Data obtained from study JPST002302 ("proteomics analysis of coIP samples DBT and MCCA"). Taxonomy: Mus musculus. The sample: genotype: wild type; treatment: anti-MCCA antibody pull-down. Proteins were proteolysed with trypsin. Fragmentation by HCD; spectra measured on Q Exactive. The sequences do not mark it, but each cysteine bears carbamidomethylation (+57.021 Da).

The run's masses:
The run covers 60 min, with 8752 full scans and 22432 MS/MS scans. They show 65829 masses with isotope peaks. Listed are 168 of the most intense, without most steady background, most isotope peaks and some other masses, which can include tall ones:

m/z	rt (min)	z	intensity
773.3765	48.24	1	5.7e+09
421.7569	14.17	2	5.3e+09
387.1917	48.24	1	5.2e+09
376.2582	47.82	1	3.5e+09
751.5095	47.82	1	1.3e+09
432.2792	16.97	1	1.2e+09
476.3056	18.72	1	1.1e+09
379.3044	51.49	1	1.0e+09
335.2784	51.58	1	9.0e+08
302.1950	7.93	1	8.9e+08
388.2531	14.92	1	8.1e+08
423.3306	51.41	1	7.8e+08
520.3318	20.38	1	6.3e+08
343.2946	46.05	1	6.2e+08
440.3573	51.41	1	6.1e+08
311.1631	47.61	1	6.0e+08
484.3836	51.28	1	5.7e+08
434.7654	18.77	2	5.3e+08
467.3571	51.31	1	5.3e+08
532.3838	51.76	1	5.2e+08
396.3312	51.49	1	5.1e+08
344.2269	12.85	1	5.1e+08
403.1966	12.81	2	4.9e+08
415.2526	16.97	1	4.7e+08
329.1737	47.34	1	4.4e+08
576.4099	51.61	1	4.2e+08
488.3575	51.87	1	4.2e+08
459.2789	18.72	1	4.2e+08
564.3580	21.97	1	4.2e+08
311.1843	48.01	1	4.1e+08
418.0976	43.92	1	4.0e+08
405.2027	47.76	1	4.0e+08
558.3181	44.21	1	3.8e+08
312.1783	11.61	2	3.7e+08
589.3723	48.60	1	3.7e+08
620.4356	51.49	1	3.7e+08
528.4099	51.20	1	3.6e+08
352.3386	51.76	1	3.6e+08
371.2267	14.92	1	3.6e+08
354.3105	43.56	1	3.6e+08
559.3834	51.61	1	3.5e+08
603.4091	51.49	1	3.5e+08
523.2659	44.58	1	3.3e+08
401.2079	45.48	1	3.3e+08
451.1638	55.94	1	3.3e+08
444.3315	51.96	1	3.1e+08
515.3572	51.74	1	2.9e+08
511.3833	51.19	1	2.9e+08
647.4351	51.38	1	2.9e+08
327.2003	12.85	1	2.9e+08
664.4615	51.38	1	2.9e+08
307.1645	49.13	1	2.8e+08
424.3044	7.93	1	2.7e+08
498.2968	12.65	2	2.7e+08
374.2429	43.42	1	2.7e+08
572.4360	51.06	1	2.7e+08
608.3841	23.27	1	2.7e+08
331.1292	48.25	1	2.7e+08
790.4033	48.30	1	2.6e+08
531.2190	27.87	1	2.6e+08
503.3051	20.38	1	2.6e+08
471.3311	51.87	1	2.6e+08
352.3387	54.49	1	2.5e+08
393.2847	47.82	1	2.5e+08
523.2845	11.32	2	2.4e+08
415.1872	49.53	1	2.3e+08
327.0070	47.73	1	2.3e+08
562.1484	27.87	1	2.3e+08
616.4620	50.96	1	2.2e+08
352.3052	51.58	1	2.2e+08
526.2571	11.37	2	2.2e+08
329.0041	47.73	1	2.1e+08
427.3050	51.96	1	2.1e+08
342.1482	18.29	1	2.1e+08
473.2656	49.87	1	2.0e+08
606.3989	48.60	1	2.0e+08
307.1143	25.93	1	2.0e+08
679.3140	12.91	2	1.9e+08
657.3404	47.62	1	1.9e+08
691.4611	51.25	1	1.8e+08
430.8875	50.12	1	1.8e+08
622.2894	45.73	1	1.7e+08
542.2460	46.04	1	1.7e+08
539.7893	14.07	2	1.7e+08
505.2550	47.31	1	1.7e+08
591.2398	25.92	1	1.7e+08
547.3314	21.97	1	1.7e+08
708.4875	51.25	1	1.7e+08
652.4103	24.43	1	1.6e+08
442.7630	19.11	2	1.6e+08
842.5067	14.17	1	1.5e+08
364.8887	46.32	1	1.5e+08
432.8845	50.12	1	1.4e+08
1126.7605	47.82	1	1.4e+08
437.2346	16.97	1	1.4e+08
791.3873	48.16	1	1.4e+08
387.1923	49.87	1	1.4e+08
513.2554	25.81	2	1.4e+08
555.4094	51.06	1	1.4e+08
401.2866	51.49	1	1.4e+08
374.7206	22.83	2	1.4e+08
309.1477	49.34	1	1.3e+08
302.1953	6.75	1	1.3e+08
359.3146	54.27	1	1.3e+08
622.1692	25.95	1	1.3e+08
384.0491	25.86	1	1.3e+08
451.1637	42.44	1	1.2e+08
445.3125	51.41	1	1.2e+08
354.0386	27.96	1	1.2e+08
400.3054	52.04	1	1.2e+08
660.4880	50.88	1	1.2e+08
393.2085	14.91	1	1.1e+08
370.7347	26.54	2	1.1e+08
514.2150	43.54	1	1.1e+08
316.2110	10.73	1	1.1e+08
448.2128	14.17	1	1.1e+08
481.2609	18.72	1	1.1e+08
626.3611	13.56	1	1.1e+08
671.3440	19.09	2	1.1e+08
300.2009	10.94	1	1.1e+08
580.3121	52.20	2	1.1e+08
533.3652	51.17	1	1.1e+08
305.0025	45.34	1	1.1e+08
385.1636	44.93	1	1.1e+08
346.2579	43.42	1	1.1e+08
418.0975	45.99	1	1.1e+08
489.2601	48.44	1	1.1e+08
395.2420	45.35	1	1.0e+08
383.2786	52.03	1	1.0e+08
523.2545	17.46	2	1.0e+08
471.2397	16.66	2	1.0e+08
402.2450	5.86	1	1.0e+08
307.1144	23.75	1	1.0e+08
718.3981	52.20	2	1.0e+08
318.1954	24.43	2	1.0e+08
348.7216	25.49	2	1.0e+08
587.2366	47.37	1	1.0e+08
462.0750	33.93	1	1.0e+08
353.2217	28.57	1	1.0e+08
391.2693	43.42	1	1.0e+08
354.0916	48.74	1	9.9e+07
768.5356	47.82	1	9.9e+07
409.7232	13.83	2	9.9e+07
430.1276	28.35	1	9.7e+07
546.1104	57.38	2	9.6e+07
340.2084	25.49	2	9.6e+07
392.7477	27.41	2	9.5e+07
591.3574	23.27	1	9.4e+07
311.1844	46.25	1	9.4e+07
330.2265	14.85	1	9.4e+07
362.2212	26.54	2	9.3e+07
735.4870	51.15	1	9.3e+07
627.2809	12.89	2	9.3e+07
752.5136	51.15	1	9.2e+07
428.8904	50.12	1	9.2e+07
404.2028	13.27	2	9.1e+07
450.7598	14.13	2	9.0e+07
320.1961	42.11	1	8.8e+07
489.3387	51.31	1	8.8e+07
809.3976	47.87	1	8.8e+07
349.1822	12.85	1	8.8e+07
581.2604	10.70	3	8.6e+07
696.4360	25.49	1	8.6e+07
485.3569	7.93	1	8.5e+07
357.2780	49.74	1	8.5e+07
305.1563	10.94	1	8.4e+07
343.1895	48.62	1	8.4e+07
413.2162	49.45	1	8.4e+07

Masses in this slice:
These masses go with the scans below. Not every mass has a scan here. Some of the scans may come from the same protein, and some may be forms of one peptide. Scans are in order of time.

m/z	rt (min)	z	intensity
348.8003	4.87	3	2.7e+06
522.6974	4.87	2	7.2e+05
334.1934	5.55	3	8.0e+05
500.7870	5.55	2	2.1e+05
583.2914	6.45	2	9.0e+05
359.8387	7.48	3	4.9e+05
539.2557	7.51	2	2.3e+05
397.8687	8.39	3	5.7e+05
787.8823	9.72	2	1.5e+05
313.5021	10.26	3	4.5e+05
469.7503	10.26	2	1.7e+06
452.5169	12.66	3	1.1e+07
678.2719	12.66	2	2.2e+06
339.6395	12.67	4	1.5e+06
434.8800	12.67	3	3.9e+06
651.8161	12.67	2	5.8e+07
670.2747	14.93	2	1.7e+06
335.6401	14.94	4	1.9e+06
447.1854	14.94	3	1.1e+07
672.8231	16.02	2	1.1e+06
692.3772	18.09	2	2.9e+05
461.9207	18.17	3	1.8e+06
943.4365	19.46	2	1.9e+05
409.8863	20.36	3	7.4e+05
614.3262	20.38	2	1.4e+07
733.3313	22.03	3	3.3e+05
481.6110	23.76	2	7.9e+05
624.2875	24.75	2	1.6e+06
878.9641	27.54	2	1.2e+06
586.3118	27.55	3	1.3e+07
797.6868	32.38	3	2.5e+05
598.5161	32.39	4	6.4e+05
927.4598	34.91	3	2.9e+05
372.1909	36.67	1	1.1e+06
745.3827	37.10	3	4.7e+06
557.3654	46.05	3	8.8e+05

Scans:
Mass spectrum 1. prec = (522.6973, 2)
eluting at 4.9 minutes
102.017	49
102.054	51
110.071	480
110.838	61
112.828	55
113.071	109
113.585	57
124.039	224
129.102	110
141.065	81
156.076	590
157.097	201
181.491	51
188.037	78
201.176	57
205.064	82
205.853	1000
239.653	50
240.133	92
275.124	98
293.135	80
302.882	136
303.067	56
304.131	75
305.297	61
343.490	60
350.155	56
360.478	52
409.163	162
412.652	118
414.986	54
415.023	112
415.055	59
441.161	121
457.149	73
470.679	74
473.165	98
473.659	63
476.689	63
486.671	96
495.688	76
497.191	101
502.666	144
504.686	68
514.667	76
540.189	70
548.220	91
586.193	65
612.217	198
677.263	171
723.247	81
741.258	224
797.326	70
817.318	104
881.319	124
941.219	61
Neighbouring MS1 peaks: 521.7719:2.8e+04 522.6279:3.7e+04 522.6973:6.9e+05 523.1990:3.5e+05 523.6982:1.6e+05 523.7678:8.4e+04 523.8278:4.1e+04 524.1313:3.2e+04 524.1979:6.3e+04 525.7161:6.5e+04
Assigned peaks:
156.08	y1 +H
293.14	y2 +H
350.16	y3 +G
497.19	y4 +M(ox)
612.22	y5 +D
741.26	y6 +E
473.17	y8++ +GM(ox)
157.10	b2 +VG
304.13	b3 +M(ox)
275.12	y2-H2O
548.22	y5-CH4SO
677.26	y6-CH4SO
723.25	y6-H2O
881.32	y8-CH4SO
441.16	y8-CH4SO++
240.13	b3-CH4SO
129.10	a2
457.15	int(DM(ox)GH)
102.05	imm E
110.07	imm H
Assignment: VGM(ox)EDM(ox)GHH
Match confidence: near certain, 99%

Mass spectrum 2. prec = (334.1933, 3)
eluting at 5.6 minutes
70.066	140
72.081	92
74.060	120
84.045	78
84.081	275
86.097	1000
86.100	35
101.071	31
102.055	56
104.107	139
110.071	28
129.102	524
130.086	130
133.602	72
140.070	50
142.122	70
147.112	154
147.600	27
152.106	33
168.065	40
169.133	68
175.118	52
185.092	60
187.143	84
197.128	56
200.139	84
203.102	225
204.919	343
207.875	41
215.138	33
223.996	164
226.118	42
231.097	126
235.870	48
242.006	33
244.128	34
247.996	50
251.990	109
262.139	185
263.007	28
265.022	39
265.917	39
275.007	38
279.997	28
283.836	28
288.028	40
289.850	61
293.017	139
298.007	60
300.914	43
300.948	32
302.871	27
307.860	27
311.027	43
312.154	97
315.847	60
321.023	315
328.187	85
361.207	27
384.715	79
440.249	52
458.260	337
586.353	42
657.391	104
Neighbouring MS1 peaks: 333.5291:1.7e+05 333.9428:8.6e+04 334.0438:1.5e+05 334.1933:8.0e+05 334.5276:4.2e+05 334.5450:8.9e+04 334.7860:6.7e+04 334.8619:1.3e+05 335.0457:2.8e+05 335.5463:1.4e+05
Assigned peaks:
147.11	y1 +K
74.06	y1++
262.14	y2 +D
361.21	y3 +V
458.26	y4 +P
586.35	y5 +K
657.39	y6 +A
215.14	b2 +LT
129.10	y1-H2O
130.09	y1-NH3
244.13	y2-H2O
440.25	y4-H2O
384.72	y7-H2O++
197.13	b2-H2O
187.14	a2
328.19	precursor-H2O+++
200.14	int(AK)
203.10	int(TE-CO)
231.10	int(TE)
312.15	int(PVD)
70.07	imm P
72.08	imm V
84.05	imm E-H2O
84.08	imm K-NH3
86.10	imm L/I
102.06	imm E
Assignment: LTEAKPVDK
Match confidence: near certain, 99%

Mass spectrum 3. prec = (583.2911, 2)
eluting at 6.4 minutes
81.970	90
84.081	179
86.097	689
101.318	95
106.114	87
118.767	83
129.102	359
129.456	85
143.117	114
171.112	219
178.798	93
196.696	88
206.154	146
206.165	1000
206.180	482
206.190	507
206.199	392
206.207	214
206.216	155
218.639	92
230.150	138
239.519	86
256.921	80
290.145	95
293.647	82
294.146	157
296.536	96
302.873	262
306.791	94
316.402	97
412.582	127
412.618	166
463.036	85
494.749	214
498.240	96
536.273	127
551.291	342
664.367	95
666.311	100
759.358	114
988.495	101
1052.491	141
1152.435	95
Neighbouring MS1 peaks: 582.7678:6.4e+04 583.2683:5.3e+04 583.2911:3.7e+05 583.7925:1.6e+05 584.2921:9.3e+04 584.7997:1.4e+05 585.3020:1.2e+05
Assigned peaks:
294.15	y2 +M(ox)K
536.27	y4 +EI
664.37	y5 +K
498.24	y8++ +SDE
1052.49	y9 +G
171.11	b2 +LG
759.36	b7
129.10	y1-H2O
988.50	y9-CH4SO
143.12	a2
230.15	a3
551.29	precursor-CH4SO++
84.08	imm K-NH3
86.10	imm L/I
Assignment: LGSDEKEIM(ox)K
Match confidence: near certain, 99%

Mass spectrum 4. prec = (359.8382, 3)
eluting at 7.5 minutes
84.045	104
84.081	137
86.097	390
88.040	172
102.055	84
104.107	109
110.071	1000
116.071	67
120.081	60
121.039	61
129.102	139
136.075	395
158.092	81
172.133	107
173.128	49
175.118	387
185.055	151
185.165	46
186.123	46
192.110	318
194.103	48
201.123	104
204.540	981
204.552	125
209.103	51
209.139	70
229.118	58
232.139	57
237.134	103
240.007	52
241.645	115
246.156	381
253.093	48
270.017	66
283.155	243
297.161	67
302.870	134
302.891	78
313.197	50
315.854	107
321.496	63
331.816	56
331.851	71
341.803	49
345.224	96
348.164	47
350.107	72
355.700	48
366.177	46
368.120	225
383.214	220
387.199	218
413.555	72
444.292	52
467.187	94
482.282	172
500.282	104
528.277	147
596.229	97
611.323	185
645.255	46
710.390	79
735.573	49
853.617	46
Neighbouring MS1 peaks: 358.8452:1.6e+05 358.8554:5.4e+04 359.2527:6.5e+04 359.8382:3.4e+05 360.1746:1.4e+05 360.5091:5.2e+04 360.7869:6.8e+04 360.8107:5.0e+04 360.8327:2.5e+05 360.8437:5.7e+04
Assigned peaks:
175.12	y1 +R
246.16	y2 +A
383.21	y3 +H
192.11	y3++
482.28	y4 +V
241.65	y4++
611.32	y5 +E
710.39	y6 +V
355.70	y6++
283.16	y7+++ +H
321.50	y8+++ +D
368.12	b3 +DDH
467.19	b4 +V
596.23	b5 +E
158.09	y1-NH3
297.16	y5-H2O++
350.11	b3-H2O
88.04	a1
201.12	int(VE-CO)
209.10	int(HA)
209.14	int(HV-CO)
229.12	int(VE)
237.13	int(HV)
253.09	int(DH)
348.16	int(HVE-H2O)
366.18	int(HVE)
84.05	imm E-H2O
102.06	imm E
110.07	imm H
Assignment: DDHVEVHAR
Match confidence: near certain, 99%

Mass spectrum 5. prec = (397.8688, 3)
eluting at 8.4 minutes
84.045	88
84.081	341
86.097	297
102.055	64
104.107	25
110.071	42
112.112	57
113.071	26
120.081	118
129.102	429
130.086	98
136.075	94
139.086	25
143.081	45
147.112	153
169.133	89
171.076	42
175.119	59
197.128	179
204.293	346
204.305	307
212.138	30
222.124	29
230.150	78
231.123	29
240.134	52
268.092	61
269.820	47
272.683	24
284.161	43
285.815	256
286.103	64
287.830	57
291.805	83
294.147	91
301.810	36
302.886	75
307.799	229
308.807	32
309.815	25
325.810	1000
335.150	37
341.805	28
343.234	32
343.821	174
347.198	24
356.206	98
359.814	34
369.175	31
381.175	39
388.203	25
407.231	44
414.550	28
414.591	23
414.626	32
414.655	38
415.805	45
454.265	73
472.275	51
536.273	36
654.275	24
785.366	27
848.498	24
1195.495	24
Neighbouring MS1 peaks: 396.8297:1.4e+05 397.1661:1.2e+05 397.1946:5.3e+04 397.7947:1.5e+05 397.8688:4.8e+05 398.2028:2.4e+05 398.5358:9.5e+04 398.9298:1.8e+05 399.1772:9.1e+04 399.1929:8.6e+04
Relative to scan 3, this peptide measures about 26.02 Da heavier. The peaks in common include that scan's y2 and y4. Shifted by that mass: scan 3's b2 to 197.13, b7 to 785.37.
Assigned peaks:
147.11	y1 +K
294.15	y2 +M(ox)
407.23	y3 +I
536.27	y4 +E
197.13	b2 +(+26)-LG
284.16	b3 +S
785.37	b7
129.10	y1-H2O
130.09	y1-NH3
230.15	y2-CH4SO
343.23	y3-CH4SO
472.28	y4-CH4SO
388.20	y6-H2O++
381.18	b4-H2O
112.11	a1
169.13	a2
84.05	imm E-H2O
84.08	imm K-NH3
86.10	imm L/I
102.06	imm E
Assignment: (+26)-LGSDEKEIM(ox)K
Match confidence: likely, 70%
Competing matches: another sequence or form (long shot, 30%)

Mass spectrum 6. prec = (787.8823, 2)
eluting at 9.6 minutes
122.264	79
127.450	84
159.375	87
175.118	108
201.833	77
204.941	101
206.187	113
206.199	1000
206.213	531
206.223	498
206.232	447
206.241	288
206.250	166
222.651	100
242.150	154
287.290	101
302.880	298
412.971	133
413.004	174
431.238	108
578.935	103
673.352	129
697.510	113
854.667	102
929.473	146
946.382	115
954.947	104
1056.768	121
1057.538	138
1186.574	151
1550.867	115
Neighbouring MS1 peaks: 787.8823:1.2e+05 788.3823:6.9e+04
Assigned peaks:
175.12	y1 +R
431.24	y3 +QQ
673.35	y5 +Q(deam)L
929.47	y7 +QQ
1057.54	y8 +Q
1186.57	y9 +E
242.15	b2 +LQ
Assignment: LQM(ox)EQQQQ(deam)LQQR
Match confidence: likely, 65%
Competing matches: LQM(ox)EQQQQLQ(deam)QR (long shot, 10%); LQM(ox)EQQQQLQQ(deam)R (long shot, 10%); LQM(ox)EQQQ(deam)QLQQR (long shot, 5%)
The doubt is over which residue is modified.

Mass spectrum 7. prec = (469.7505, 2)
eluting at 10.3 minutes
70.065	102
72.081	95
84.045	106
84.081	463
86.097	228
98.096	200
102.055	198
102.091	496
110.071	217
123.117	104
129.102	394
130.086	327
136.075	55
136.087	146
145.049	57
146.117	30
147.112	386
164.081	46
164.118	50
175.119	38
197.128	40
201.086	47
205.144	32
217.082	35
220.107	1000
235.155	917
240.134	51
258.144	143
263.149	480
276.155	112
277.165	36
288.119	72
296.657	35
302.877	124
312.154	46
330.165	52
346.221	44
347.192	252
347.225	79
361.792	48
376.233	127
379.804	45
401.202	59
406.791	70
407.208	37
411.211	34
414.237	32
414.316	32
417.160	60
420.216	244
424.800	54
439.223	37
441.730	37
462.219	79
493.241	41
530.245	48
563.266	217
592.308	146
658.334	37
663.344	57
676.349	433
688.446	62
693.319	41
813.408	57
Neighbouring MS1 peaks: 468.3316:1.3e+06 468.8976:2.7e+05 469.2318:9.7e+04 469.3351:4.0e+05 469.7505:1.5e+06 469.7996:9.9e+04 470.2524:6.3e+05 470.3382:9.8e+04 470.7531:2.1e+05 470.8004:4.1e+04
Assigned peaks:
147.11	y1 +K
276.16	y2 +E
347.19	y3 +A
462.22	y4 +D
563.27	y5 +T
676.35	y6 +L
813.41	y7 +H
407.21	y7++
263.15	b2 +(+26)-VH
376.23	b3 +L
592.31	b5 +TD
296.66	b5++
663.34	b6 +A
129.10	y1-H2O
130.09	y1-NH3
258.14	y2-H2O
330.17	y3-NH3
658.33	y6-H2O
98.10	a1
235.16	a2
201.09	int(AE)
217.08	int(TD)
288.12	int(TDA)
401.20	int(LTDA)
417.16	int(TDAE)
72.08	imm V
84.05	imm E-H2O
84.08	imm K-NH3
86.10	imm L/I
102.06	imm E
110.07	imm H
Assignment: (+26)-VHLTDAEK
Match confidence: very likely, 90%

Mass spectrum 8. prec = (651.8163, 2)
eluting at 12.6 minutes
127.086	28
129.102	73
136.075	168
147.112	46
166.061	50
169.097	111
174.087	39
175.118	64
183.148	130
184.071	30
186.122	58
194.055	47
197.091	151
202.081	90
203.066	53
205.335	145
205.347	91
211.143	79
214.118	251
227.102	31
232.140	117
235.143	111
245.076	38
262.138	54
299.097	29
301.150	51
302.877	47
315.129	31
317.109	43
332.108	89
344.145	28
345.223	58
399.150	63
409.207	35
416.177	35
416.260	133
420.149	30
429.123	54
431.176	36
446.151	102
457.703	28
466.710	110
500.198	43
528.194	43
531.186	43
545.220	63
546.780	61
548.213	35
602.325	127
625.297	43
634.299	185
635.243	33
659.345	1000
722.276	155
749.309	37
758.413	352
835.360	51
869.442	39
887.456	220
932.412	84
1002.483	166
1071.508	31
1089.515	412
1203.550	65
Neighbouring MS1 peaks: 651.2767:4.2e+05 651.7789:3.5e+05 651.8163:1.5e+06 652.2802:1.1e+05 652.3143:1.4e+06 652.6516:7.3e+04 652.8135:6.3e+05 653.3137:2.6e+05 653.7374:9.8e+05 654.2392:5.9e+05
Assigned peaks:
175.12	y1 +R
232.14	y2 +G
345.22	y3 +L
416.26	y4 +A
602.33	y6 +GE
659.35	y7 +G
758.41	y8 +V
887.46	y9 +E
1002.48	y10 +D
1089.52	y11 +S
1203.55	y12 +N
214.12	b2 +VN
301.15	b3 +S
416.18	b4 +D
545.22	b5 +E
869.44	y9-H2O
197.09	b2-NH3
399.15	b4-NH3
528.19	b5-NH3
186.12	a2
174.09	int(NS-CO)
184.07	int(NS-H2O)
202.08	int(NS)
203.07	int(SD)
245.08	int(DE)
299.10	int(NSD-H2O)
315.13	int(GGEA)
317.11	int(NSD)
332.11	int(SDE)
344.15	int(DEV)
431.18	int(SDEV)
446.15	int(NSDE)
Assignment: VNSDEVGGEALGR
Match confidence: near certain, 99%

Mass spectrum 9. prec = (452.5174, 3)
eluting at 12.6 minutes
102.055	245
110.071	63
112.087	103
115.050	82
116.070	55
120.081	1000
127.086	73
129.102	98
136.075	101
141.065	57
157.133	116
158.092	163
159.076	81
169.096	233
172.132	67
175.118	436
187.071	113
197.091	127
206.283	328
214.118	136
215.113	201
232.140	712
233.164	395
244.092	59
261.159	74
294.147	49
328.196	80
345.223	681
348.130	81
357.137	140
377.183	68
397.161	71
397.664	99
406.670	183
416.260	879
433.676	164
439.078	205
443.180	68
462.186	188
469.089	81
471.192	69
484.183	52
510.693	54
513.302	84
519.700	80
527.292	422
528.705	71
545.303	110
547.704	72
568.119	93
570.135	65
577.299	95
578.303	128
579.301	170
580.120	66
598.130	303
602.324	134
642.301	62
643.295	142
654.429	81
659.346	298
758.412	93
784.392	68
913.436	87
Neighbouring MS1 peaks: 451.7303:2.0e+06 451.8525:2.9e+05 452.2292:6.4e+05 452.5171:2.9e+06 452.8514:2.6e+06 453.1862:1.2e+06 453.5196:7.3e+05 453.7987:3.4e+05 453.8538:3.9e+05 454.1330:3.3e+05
Compared with scan 8, the neutral mass is about 52.91 Da heavier. Shared peaks include scan 8's b2, y1, y2, y3, y4, y6, y7 and y8. Moved by the same mass: scan 8's b4 to 469.09, b5 to 598.13.
Assigned peaks:
175.12	y1 +R
232.14	y2 +G
345.22	y3 +L
416.26	y4 +A
545.30	y5 +E
602.32	y6 +G
659.35	y7 +G
758.41	y8 +V
214.12	b2 +VN
469.09	b4 +SD(fe)
598.13	b5 +E
158.09	y1-NH3
215.11	y2-NH3
328.20	y3-NH3
527.29	y5-H2O
197.09	b2-NH3
580.12	b5-H2O
570.14	a5
115.05	int(GG)
159.08	int(GE-CO)
187.07	int(GE)
244.09	int(GGE)
102.06	imm E
112.09	imm R-NH3
Assignment: VNSDEVGGEALGR plus an iron(III) ion in place of three protons (+52.911 Da), site not determined
Match confidence: very likely, 90%

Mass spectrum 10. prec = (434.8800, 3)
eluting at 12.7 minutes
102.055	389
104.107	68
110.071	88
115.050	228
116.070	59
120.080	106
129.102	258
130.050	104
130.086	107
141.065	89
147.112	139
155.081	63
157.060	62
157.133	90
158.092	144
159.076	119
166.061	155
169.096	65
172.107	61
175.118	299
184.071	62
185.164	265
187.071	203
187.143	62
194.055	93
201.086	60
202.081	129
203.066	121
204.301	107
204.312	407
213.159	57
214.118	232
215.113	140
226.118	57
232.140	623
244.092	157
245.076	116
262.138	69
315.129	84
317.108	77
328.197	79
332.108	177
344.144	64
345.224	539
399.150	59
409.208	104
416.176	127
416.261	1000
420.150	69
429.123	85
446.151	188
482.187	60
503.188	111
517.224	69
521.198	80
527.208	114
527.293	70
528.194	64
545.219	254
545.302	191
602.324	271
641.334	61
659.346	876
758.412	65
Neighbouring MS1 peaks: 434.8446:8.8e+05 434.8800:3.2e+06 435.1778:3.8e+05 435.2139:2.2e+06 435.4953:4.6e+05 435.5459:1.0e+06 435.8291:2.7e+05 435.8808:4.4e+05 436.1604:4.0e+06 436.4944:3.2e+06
The same neutral mass as scan 8, at another charge and at about the same time. The peaks in common include scan 8's b5, y1, y2, y3, y4, y6, y7 and y8.
Assigned peaks:
175.12	y1 +R
232.14	y2 +G
345.22	y3 +L
416.26	y4 +A
545.30	y5 +E
602.32	y6 +G
659.35	y7 +G
758.41	y8 +V
214.12	b2 +VN
416.18	b4 +SD
545.22	b5 +E
158.09	y1-NH3
215.11	y2-NH3
328.20	y3-NH3
527.29	y5-H2O
641.33	y7-H2O
399.15	b4-NH3
527.21	b5-H2O
528.19	b5-NH3
517.22	a5
115.05	int(GG)
159.08	int(GE-CO)
184.07	int(NS-H2O)
187.07	int(GE)
201.09	int(EA)
202.08	int(NS)
203.07	int(SD)
244.09	int(GGE)
245.08	int(DE)
315.13	int(GGEA)
317.11	int(NSD)
332.11	int(SDE)
344.14	int(DEV)
446.15	int(NSDE)
102.06	imm E
Assignment: VNSDEVGGEALGR
Match confidence: near certain, 99%

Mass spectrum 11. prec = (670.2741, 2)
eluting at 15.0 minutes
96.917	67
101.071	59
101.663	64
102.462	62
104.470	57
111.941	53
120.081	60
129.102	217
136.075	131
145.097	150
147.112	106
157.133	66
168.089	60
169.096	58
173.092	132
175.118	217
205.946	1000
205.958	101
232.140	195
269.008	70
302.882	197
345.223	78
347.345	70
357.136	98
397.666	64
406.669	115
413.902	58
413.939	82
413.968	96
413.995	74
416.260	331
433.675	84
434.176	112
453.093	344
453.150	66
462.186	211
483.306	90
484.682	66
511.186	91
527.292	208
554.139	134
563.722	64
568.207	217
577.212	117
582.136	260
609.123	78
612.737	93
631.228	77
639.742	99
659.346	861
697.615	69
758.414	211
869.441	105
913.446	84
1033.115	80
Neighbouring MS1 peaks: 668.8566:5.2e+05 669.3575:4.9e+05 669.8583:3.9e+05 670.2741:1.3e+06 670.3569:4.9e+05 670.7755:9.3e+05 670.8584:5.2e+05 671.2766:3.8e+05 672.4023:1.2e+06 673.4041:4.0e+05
Assigned peaks:
175.12	y1 +R
232.14	y2 +G
345.22	y3 +L
416.26	y4 +A
659.35	y7 +GGE
758.41	y8 +V
563.72	y11++ +AD(fe)E
453.09	b4
582.14	b5 +E
527.29	y5-H2O
869.44	y9-H2O
554.14	a5
Assignment: VNADEVGGEALGR with an iron(III) ion in place of three protons (+52.911 Da); the site is not settled
Match confidence: very likely, 90%

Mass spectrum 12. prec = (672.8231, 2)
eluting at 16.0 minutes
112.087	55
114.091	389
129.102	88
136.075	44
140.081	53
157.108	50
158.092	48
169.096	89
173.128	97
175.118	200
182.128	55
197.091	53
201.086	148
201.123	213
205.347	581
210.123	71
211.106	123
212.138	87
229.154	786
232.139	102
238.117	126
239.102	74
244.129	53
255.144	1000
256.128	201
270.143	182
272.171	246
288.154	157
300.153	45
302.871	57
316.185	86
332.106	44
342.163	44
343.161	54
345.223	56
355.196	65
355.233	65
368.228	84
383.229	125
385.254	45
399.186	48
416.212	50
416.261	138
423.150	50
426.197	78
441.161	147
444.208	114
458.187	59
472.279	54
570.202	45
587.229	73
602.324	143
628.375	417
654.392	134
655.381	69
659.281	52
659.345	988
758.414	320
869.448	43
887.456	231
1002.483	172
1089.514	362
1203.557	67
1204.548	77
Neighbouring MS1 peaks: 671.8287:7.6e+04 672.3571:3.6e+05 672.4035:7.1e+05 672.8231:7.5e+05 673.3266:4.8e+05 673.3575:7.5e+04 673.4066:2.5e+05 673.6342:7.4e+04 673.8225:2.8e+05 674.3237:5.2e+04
Against scan 10, the neutral mass is about 42.01 Da heavier. Recurring here: scan 10's y1, y2, y3, y4, y6, y7 and y8. Moved by the same mass: scan 10's b2 to 256.13, b4 to 458.19, b5 to 587.23.
Assigned peaks:
175.12	y1 +R
232.14	y2 +G
345.22	y3 +L
416.26	y4 +A
602.32	y6 +GE
659.35	y7 +G
758.41	y8 +V
887.46	y9 +E
1002.48	y10 +D
1089.51	y11 +S
1203.56	y12 +N
256.13	b2 +(ac)-VN
343.16	b3 +S
458.19	b4 +D
587.23	b5 +E
157.11	y1-H2O
158.09	y1-NH3
869.45	y9-H2O
238.12	b2-H2O
239.10	b2-NH3
441.16	b4-NH3
570.20	b5-NH3
114.09	a1
201.09	int(EA)
332.11	int(SDE)
112.09	imm R-NH3
Assignment: (ac)-VNSDEVGGEALGR
Match confidence: likely, 75%
Competing matches: another sequence or form (long shot, 25%)

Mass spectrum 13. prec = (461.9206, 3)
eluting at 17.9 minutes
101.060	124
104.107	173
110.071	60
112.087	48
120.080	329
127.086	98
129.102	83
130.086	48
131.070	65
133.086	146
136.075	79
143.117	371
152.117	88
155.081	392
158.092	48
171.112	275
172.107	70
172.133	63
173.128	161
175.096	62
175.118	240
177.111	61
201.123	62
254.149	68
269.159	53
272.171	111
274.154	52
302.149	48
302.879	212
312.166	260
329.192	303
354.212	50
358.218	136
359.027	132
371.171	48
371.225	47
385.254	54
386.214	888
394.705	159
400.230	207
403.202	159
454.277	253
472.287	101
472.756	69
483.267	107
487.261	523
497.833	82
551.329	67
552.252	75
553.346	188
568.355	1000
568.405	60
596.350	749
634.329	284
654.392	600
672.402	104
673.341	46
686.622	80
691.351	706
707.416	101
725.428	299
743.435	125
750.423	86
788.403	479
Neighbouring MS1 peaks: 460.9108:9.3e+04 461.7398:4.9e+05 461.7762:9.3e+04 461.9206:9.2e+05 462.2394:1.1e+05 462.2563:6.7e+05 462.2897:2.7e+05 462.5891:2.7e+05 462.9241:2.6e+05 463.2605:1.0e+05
Assigned peaks:
175.12	y1 +R
329.19	y3 +PG
400.23	y4 +A
487.26	y5 +S
634.33	y6 +F
691.35	y7 +G
788.40	y8 +P
394.71	y8++
158.09	b3++ +RAS
386.21	b4 +A
483.27	b5 +P
596.35	b6 +L
750.42	b8 +PG
312.17	y3-NH3
673.34	y7-H2O
358.22	a4
568.36	a6
127.09	int(PG-CO)
155.08	int(PG)
302.15	int(PGF)
112.09	imm R-NH3
120.08	imm F
Assignment: RASAPLPGFSAPGR
Match confidence: near certain, 99%

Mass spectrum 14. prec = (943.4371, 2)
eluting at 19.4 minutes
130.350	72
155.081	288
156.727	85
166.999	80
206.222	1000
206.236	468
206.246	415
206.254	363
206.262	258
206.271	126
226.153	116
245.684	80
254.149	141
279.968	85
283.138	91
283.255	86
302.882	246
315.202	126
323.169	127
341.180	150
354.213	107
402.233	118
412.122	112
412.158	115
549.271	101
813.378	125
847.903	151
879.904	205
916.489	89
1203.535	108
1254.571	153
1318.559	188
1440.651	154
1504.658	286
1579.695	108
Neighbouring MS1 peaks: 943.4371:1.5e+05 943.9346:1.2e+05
Assigned peaks:
315.20	y3 +PAK
402.23	y4 +S
549.27	y5 +M(ox)
813.38	y7 +TY
1203.54	y10 +M(diox)NI
1318.56	y11 +D
1504.66	y13 +SV
283.14	b4
Assignment: GAPGVSVDM(diox)NITYM(ox)SPAK
Match confidence: toss-up, 40%
Competing matches: another sequence or form (toss-up, 60%)

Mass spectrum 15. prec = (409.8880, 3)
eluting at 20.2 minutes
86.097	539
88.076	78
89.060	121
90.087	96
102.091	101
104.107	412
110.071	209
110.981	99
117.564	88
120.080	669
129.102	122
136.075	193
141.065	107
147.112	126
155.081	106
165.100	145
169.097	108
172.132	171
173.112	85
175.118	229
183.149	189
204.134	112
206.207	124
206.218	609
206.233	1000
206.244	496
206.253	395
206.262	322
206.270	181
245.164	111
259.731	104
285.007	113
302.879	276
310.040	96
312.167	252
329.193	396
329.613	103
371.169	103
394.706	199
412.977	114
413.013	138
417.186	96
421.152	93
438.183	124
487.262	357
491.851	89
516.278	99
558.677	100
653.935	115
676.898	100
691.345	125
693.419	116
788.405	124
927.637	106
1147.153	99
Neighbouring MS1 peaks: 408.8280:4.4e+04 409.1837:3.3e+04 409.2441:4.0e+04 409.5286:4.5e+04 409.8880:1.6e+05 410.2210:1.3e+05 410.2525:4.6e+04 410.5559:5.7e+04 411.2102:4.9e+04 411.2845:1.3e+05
Compared with scan 13, this peptide measures about 156.10 Da lighter. Recurring here: that scan's y1, y3, y5, y7, y8 and y8++.
Assigned peaks:
175.12	y1 +R
329.19	y3 +PG
165.10	y3++
487.26	y5 +SA
691.35	y7 +GF
788.41	y8 +P
394.71	y8++
312.17	y3-NH3
141.07	b2-H2O
86.10	imm L/I
120.08	imm F
Assignment: ASAPLPGFSAPGR
Match confidence: very likely, 90%

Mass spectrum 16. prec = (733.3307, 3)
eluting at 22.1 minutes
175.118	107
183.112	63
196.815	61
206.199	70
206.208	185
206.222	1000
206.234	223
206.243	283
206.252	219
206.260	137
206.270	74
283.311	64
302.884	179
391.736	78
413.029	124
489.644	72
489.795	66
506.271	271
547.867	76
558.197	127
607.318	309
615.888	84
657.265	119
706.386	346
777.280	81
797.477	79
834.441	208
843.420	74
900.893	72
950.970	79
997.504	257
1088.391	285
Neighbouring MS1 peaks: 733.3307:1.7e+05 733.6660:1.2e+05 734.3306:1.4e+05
Assigned peaks:
175.12	y1 +R
506.27	y4 +PAY
607.32	y5 +T
706.39	y6 +V
834.44	y7 +Q
997.50	y8 +Y
558.20	b5
657.27	b6 +V
1088.39	b10
Assignment: CPN(deam)GQVDSNDIYQVTPAYR
Match confidence: very likely, 85%
Competing matches: CPNGQ(deam)VDSNDIYQVTPAYR (long shot, 10%)
The doubt is over which residue is modified.

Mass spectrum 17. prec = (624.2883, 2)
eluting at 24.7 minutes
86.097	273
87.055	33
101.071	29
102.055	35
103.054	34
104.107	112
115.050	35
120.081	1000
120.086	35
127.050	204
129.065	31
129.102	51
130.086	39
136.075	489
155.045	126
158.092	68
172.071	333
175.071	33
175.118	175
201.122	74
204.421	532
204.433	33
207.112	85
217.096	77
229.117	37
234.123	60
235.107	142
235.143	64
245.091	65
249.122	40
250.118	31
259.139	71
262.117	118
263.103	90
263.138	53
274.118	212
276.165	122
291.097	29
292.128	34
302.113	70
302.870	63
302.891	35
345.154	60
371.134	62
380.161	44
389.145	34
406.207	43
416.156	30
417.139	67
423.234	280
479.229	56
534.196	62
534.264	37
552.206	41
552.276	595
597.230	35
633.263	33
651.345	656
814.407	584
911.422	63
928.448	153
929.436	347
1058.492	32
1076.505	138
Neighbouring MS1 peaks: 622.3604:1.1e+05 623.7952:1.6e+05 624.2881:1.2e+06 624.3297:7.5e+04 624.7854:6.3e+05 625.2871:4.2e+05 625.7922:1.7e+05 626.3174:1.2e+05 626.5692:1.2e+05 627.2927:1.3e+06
Assigned peaks:
175.12	y1 +R
276.17	y2 +T
423.23	y3 +F
552.28	y4 +E
651.35	y5 +V
814.41	y6 +Y
929.44	y7 +N(deam)
1076.51	y8 +F
172.07	b2 +GN
597.23	b5 +FN(deam)Y
158.09	y1-NH3
259.14	y2-NH3
406.21	y3-NH3
534.26	y4-H2O
911.42	y7-H2O
1058.49	y8-H2O
155.05	b2-NH3
302.11	b3-NH3
416.16	b4-H2O
417.14	b4-NH3
201.12	int(VE-CO)
229.12	int(VE)
234.12	int(NF-CO)
235.11	int(FN(deam)-CO)
235.14	int(YV-CO)
249.12	int(FT)
262.12	int(NF)
263.10	int(FN(deam))
263.14	int(YV)
87.06	imm N
102.06	imm E
120.08	imm F
136.08	imm Y
Assignment: GNFN(deam)YVEFTR
Match confidence: very likely, 90%

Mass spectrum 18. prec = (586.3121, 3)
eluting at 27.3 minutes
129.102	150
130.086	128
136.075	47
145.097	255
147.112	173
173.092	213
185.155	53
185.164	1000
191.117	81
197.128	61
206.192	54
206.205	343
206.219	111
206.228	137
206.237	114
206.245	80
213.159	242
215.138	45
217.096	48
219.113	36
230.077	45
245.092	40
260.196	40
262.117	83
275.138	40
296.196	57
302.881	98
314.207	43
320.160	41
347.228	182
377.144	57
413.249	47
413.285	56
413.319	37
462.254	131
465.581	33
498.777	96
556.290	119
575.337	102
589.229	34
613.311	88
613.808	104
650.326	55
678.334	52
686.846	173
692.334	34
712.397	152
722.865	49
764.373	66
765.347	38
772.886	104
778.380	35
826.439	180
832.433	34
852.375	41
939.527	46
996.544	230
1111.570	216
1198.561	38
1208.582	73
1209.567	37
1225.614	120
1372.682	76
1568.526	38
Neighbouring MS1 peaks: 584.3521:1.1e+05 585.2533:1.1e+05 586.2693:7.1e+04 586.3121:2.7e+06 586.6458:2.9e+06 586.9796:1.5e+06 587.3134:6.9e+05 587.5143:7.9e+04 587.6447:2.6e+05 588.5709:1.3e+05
Assigned peaks:
147.11	y1 +K
260.20	y2 +L
347.23	y3 +S
462.25	y4 +D
575.34	y5 +L
712.40	y6 +H
826.44	y7 +N
939.53	y8 +L
996.54	y9 +G
498.78	y9++
1111.57	y10 +D
556.29	y10++
1225.61	y11 +N
613.31	y11++
1372.68	y12 +F
686.85	y12++
772.89	y14++ +TA
213.16	b2 +VI
314.21	b3 +T
129.10	y1-H2O
130.09	y1-NH3
1208.58	y11-NH3
678.33	y12-NH3++
764.37	y14-NH3++
296.20	b3-H2O
185.16	a2
145.10	int(TA-CO)
173.09	int(TA)
191.12	int(AF-CO)
197.13	int(IT-H2O)
215.14	int(IT)
219.11	int(AF)
230.08	int(ND)
262.12	int(FN)
320.16	int(TAF)
377.14	int(FND)
613.81	y11++ M+1
Assignment: VITAFNDGLNHLDSLK
Match confidence: near certain, 99%

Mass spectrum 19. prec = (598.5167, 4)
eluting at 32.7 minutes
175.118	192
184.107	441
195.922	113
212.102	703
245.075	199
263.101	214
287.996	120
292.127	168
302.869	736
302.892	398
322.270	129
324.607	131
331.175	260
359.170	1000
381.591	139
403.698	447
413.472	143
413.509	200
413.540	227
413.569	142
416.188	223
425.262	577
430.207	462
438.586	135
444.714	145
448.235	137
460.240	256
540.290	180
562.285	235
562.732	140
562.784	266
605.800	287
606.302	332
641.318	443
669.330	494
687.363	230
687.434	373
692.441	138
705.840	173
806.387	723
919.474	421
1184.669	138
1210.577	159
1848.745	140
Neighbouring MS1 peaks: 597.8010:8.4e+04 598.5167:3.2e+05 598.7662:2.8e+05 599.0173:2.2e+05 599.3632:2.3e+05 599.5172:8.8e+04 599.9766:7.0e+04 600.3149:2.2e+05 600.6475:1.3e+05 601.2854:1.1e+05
Assigned peaks:
175.12	y1 +R
425.26	y3 +HL
540.29	y4 +D
669.33	y5 +E
806.39	y6 +H
403.70	y6++
919.47	y7 +I
460.24	y7++
562.29	y9++ +GF
605.80	y10++ +S
641.32	y11++ +A
705.84	y12++ +E
212.10	b2 +(+26)-NA
359.17	b3 +F
430.21	b4 +A
184.11	a2
331.18	a3
245.08	int(DE)
263.10	int(FD)
292.13	int(SGF)
562.78	y9++ M+1
606.30	y10++ M+1
Assignment: (+26)-NAFACFDEEASGFIHEDHLR
Match confidence: very likely, 90%

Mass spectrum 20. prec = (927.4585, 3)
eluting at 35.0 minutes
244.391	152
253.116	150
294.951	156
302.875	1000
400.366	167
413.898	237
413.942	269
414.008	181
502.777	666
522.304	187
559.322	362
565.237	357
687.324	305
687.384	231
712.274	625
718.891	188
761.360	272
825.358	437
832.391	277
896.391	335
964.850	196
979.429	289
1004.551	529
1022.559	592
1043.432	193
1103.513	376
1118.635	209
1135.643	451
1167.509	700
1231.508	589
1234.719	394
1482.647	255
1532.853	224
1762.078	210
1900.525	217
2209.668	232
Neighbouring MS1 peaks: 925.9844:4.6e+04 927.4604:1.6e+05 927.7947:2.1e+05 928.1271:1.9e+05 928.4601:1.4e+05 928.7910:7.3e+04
Assigned peaks:
565.24	y4
712.27	y5 +M(ox)
825.36	y6 +L
896.39	y7 +A
1043.43	y8 +M(ox)
1231.51	y10 +ST
522.30	b5
1022.56	b11
1135.64	b12 +L
1234.72	b13 +V
718.89	b15++ +DS
761.36	y6-CH4SO
832.39	y7-CH4SO
979.43	y8-CH4SO
1167.51	y10-CH4SO
1482.65	y13-CH4SO
1004.55	b11-H2O
502.78	b11-H2O++
559.32	b12-H2O++
Assignment: LGTLHGGLTATLVDSISTM(ox)ALM(ox)CTER
Match confidence: very likely, 90%

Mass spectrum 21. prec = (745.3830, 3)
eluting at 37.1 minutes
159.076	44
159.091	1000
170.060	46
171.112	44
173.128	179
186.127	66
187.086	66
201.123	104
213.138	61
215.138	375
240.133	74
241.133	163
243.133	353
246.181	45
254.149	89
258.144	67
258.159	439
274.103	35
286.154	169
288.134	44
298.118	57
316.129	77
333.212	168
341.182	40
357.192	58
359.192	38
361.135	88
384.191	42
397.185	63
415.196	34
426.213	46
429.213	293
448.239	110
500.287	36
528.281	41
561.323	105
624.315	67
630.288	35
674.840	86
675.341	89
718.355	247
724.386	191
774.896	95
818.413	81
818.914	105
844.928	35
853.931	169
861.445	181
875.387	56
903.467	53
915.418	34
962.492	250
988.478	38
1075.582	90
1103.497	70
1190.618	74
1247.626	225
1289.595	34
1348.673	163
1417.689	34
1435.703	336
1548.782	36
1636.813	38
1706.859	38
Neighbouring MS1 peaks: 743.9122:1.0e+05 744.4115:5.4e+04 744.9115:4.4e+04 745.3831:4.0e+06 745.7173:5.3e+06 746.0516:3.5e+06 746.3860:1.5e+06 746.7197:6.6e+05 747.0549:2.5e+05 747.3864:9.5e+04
Assigned peaks: none
Assignment: unknown

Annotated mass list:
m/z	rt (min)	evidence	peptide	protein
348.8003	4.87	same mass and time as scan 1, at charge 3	VGM(ox)EDM(ox)GHH	Tinagl1
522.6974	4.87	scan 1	VGM(ox)EDM(ox)GHH	Tinagl1
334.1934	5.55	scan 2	LTEAKPVDK	Mrpl12
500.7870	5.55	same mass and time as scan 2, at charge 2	LTEAKPVDK	Mrpl12
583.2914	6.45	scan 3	LGSDEKEIM(ox)K	Tinagl1
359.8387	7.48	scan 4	DDHVEVHAR	Hspb6
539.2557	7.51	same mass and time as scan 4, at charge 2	DDHVEVHAR	Hspb6
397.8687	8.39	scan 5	(+26)-LGSDEKEIM(ox)K (uncertain)	Tinagl1, if the peptide is right
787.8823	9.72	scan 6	LQM(ox)EQQQQ(deam)LQQR (site uncertain)	Tomm22
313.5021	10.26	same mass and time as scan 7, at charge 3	(+26)-VHLTDAEK	Hbb-b1 (or a close relative)
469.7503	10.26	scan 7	(+26)-VHLTDAEK	Hbb-b1 (or a close relative)
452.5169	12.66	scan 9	VNSDEVGGEALGR with an iron(III) ion in place of three protons (+52.911 Da) (unlocalised)	Hbb-b1 (or a close relative)
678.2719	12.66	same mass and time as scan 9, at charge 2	VNSDEVGGEALGR + an iron(III) ion in place of three protons (+52.911 Da) (site open)	Hbb-b1 (or a close relative)
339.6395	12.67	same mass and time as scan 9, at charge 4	VNSDEVGGEALGR plus an iron(III) ion in place of three protons (+52.911 Da), site not determined	Hbb-b1 (or a close relative)
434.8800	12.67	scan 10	VNSDEVGGEALGR	Hbb-b1 (or a close relative)
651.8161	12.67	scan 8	VNSDEVGGEALGR	Hbb-b1 (or a close relative)
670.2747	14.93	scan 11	VNADEVGGEALGR with an iron(III) ion in place of three protons (+52.911 Da); the site is not settled	a variant or close relative of Hbb-b1
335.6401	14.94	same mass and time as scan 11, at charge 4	VNADEVGGEALGR plus an iron(III) ion in place of three protons (+52.911 Da), site not determined	a variant or close relative of Hbb-b1
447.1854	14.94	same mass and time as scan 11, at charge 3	VNADEVGGEALGR + an iron(III) ion in place of three protons (+52.911 Da) (site open)	a variant or close relative of Hbb-b1
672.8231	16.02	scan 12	(ac)-VNSDEVGGEALGR (uncertain)	Hbb-b1 (or a close relative), if the peptide is right
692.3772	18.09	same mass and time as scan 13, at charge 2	RASAPLPGFSAPGR	Hspb6
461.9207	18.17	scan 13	RASAPLPGFSAPGR	Hspb6
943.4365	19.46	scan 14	GAPGVSVDM(diox)NITYM(ox)SPAK (only a guess)	Acot13, if the peptide is right
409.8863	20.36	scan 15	ASAPLPGFSAPGR	Hspb6
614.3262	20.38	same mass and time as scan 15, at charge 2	ASAPLPGFSAPGR	Hspb6
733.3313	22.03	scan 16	CPN(deam)GQVDSNDIYQVTPAYR (site uncertain)	Tinagl1
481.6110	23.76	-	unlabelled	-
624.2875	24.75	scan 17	GNFN(deam)YVEFTR	Myl9
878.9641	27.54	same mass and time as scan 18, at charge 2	VITAFNDGLNHLDSLK	Hbb-b1 (or a close relative)
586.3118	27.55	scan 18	VITAFNDGLNHLDSLK	Hbb-b1 (or a close relative)
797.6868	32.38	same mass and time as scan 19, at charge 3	(+26)-NAFACFDEEASGFIHEDHLR	Myl9
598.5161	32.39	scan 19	(+26)-NAFACFDEEASGFIHEDHLR	Myl9
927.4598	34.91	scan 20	LGTLHGGLTATLVDSISTM(ox)ALM(ox)CTER	Acot13
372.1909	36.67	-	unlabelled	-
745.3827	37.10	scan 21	unlabelled	-
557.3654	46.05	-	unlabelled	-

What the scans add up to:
- Scans 1, 3 and 16: 3 peptides of Tubulointerstitial nephritis antigen-like (Tinagl1, Q99JR5). These scans cover residues 326-354 and 458-466 of its 466 residues. Scan 5 may belong here too.
- Scans 4, 13 and 15: 3 peptides of Heat shock protein beta-6 (Hspb6, Q5EBG6). These scans cover residues 14-27 and 94-102 of its 162 residues.
- Scans 7, 8, 9, 10, 11 and 18: 4 peptides of Hemoglobin subunit beta-1 (Hbb-b1, P02088) or of its close relatives. Scan 12 may belong here too.
- Scans 17 and 19: 2 peptides of Myosin regulatory light polypeptide 9 (Myl9, Q9CQ19). These scans cover residues 105-124 and 152-161 of its 172 residues.